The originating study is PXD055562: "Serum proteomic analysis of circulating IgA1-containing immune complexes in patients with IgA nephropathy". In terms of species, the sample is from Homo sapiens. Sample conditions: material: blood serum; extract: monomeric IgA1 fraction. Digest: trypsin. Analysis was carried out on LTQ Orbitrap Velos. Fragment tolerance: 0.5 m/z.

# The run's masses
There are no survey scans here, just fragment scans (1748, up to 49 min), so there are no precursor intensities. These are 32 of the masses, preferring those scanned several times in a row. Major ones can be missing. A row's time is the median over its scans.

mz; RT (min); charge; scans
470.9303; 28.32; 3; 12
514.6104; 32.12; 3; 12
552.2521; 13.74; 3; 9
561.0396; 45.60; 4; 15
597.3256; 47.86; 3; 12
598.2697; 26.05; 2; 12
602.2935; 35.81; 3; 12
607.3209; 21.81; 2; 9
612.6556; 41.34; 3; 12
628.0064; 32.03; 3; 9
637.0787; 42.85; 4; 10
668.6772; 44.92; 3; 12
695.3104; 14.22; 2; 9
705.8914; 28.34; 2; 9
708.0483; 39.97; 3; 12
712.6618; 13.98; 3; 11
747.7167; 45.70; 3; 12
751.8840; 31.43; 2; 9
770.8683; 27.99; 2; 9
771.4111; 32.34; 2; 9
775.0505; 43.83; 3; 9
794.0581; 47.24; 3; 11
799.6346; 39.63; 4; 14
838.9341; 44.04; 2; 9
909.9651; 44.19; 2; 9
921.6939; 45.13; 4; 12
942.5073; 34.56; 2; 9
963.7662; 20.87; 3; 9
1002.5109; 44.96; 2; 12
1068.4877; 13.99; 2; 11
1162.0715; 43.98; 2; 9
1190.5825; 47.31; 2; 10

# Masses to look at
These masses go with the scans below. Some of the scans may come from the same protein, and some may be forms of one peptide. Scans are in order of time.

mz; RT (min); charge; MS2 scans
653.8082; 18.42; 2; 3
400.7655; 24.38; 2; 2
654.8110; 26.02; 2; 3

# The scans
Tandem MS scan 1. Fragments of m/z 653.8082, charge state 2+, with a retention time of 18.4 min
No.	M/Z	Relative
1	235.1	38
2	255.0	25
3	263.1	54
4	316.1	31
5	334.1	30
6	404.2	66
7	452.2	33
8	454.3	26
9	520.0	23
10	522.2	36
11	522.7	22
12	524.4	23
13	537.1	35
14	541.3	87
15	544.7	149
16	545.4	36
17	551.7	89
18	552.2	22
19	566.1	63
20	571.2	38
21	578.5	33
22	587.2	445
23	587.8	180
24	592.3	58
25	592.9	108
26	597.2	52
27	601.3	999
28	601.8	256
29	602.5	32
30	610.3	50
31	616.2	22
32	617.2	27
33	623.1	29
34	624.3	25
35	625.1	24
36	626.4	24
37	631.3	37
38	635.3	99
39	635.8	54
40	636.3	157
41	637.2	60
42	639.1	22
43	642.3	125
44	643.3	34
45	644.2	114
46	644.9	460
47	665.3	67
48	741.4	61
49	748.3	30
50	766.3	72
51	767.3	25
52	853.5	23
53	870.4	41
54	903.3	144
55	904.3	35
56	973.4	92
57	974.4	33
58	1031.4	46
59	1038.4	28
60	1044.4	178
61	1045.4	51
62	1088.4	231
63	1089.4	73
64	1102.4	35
Top candidate: VYACEVTHQGLS [confident, 99%]
Interpreted peaks: a2 (235.1), b2 (263.1), b3-H2O (316.1), b3 (334.1), y4 (404.2), y10^2 (522.7), y5 (541.3), b10^2 (544.7), b5 (566.1), b11^2 (601.3), y6 (642.3), y6 M+1 (643.3), prec-H2O^2 (644.9), b6 (665.3), y7 (741.4), b7-H2O (748.3), b7 (766.3), b7 M+1 (767.3), y8 (870.4), b8 (903.3), b8 M+1 (904.3), y9 (973.4), y9 M+1 (974.4), b9 (1031.4), y10 (1044.4), y10 M+1 (1045.4), b10 (1088.4), b10 M+1 (1089.4)

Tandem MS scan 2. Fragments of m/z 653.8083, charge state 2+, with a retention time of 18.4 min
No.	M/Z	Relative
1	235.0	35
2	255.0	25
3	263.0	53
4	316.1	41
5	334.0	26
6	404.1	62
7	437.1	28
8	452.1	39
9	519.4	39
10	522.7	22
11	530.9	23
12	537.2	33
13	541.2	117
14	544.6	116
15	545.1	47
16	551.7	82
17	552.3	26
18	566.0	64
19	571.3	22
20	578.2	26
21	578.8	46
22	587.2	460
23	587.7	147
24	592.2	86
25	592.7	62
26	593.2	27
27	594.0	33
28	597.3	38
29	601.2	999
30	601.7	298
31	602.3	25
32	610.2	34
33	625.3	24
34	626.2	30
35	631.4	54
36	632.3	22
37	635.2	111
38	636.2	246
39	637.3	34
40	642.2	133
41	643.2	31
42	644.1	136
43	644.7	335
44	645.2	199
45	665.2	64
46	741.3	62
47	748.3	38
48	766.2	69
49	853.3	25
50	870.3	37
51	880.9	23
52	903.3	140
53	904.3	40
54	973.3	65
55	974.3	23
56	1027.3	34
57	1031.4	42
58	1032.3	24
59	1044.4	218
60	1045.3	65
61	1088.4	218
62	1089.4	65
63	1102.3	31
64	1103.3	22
Same precursor as scan 1 and at about the same time. Shared peaks include that scan's y4, y5, y6, y7, y8, y9, y10 and y10^2.
Top candidate: VYACEVTHQGLS [confident, 99%]
Interpreted peaks: a2 (235.0), b2 (263.0), b3-H2O (316.1), b3 (334.0), y4 (404.1), b4 (437.1), y10^2 (522.7), y5 (541.2), b10^2 (544.6), b11-H2O^2 (592.2), b11^2 (601.2), y6-NH3 (625.3), y6 (642.2), y6 M+1 (643.2), prec-H2O^2 (644.7), b6 (665.2), y7 (741.3), b7-H2O (748.3), b7 (766.2), y8-NH3 (853.3), y8 (870.3), b8 (903.3), b8 M+1 (904.3), y9 (973.3), y9 M+1 (974.3), b9 (1031.4), b9 M+1 (1032.3), y10 (1044.4), y10 M+1 (1045.3), b10 (1088.4), b10 M+1 (1089.4)

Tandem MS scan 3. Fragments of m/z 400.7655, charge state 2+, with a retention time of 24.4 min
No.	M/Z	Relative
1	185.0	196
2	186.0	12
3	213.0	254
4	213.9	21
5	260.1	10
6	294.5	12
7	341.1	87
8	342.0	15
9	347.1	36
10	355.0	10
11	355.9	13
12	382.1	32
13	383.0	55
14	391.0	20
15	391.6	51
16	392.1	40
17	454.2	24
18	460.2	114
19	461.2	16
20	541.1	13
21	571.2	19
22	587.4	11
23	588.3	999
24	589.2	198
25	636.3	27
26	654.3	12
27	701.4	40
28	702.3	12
Top candidate: VLQSIIK [unlikely, 35%]; else VLQSLLK [unlikely, 35%]; else LVKEALK [unlikely, 30%]
Interpreted peaks (best match): a2 (185.0), b2 (213.0), y2 (260.1), b3 (341.1), prec-H2O^2 (391.6), y4 (460.2), y4 M+1 (461.2), y5 (588.3), y5 M+1 (589.2), b6-H2O (636.3), b6 (654.3), y6 (701.4), y6 M+1 (702.3)

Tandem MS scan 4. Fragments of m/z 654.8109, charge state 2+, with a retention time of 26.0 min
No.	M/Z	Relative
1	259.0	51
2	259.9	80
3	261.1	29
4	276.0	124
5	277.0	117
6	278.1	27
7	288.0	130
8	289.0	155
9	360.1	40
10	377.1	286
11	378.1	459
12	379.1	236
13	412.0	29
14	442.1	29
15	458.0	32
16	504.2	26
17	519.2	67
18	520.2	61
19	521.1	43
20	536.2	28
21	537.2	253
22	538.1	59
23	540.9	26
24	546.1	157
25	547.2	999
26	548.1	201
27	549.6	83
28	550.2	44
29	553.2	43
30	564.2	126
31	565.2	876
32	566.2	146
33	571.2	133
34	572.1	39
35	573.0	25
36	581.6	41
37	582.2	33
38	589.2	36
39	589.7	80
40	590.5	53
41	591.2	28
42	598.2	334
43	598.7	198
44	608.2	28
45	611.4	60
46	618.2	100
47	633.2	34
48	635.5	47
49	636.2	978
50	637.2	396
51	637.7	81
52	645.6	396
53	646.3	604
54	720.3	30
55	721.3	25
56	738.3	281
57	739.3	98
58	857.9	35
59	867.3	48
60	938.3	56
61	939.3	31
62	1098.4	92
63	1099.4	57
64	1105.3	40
Top candidate: LPGCAEPWNHGK [confident, 99%]
Interpreted peaks: b5 (442.1), y10^2 (549.6), b6-H2O (553.2), b6 (571.2), b6 M+1 (572.1), y11^2 (598.2), prec-H2O^2 (645.6), y6-H2O (720.3), y6 (738.3), y6 M+1 (739.3), y7 (867.3), y8 (938.3), y8 M+1 (939.3), y10 (1098.4), y10 M+1 (1099.4), b10 (1105.3)

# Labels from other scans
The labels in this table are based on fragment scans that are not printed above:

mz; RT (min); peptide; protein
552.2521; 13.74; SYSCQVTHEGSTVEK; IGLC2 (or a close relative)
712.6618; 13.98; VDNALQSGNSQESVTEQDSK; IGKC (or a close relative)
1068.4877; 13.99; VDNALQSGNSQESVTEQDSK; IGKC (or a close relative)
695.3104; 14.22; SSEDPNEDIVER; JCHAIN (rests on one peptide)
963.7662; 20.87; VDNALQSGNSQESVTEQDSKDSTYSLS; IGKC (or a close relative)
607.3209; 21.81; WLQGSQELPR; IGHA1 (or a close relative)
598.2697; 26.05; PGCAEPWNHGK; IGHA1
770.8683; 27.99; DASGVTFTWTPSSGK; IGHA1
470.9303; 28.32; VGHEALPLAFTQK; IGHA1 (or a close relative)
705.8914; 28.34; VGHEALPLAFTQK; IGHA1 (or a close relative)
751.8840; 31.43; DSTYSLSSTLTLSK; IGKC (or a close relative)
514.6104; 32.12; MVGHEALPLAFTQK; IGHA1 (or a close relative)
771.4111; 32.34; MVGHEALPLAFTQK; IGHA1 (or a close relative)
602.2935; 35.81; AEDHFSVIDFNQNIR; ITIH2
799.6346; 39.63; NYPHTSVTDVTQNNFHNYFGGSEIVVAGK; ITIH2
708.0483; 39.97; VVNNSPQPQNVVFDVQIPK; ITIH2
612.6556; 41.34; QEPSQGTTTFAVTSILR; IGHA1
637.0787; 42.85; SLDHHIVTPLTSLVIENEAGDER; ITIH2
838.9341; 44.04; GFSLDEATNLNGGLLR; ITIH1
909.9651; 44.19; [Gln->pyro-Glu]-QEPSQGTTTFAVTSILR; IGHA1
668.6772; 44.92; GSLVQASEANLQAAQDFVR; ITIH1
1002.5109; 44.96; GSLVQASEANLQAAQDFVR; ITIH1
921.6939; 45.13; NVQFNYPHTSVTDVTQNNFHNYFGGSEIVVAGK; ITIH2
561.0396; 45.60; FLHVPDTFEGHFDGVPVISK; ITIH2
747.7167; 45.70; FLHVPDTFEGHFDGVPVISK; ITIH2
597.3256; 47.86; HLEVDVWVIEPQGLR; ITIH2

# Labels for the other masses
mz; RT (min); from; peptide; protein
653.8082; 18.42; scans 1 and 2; VYACEVTHQGLS; IGKC (or a close relative)
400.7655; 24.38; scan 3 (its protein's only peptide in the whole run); VLQSIIK (only a guess); ASPM (or a close relative), if the peptide is right (rests on one peptide)
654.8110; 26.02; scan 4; LPGCAEPWNHGK; IGHA1
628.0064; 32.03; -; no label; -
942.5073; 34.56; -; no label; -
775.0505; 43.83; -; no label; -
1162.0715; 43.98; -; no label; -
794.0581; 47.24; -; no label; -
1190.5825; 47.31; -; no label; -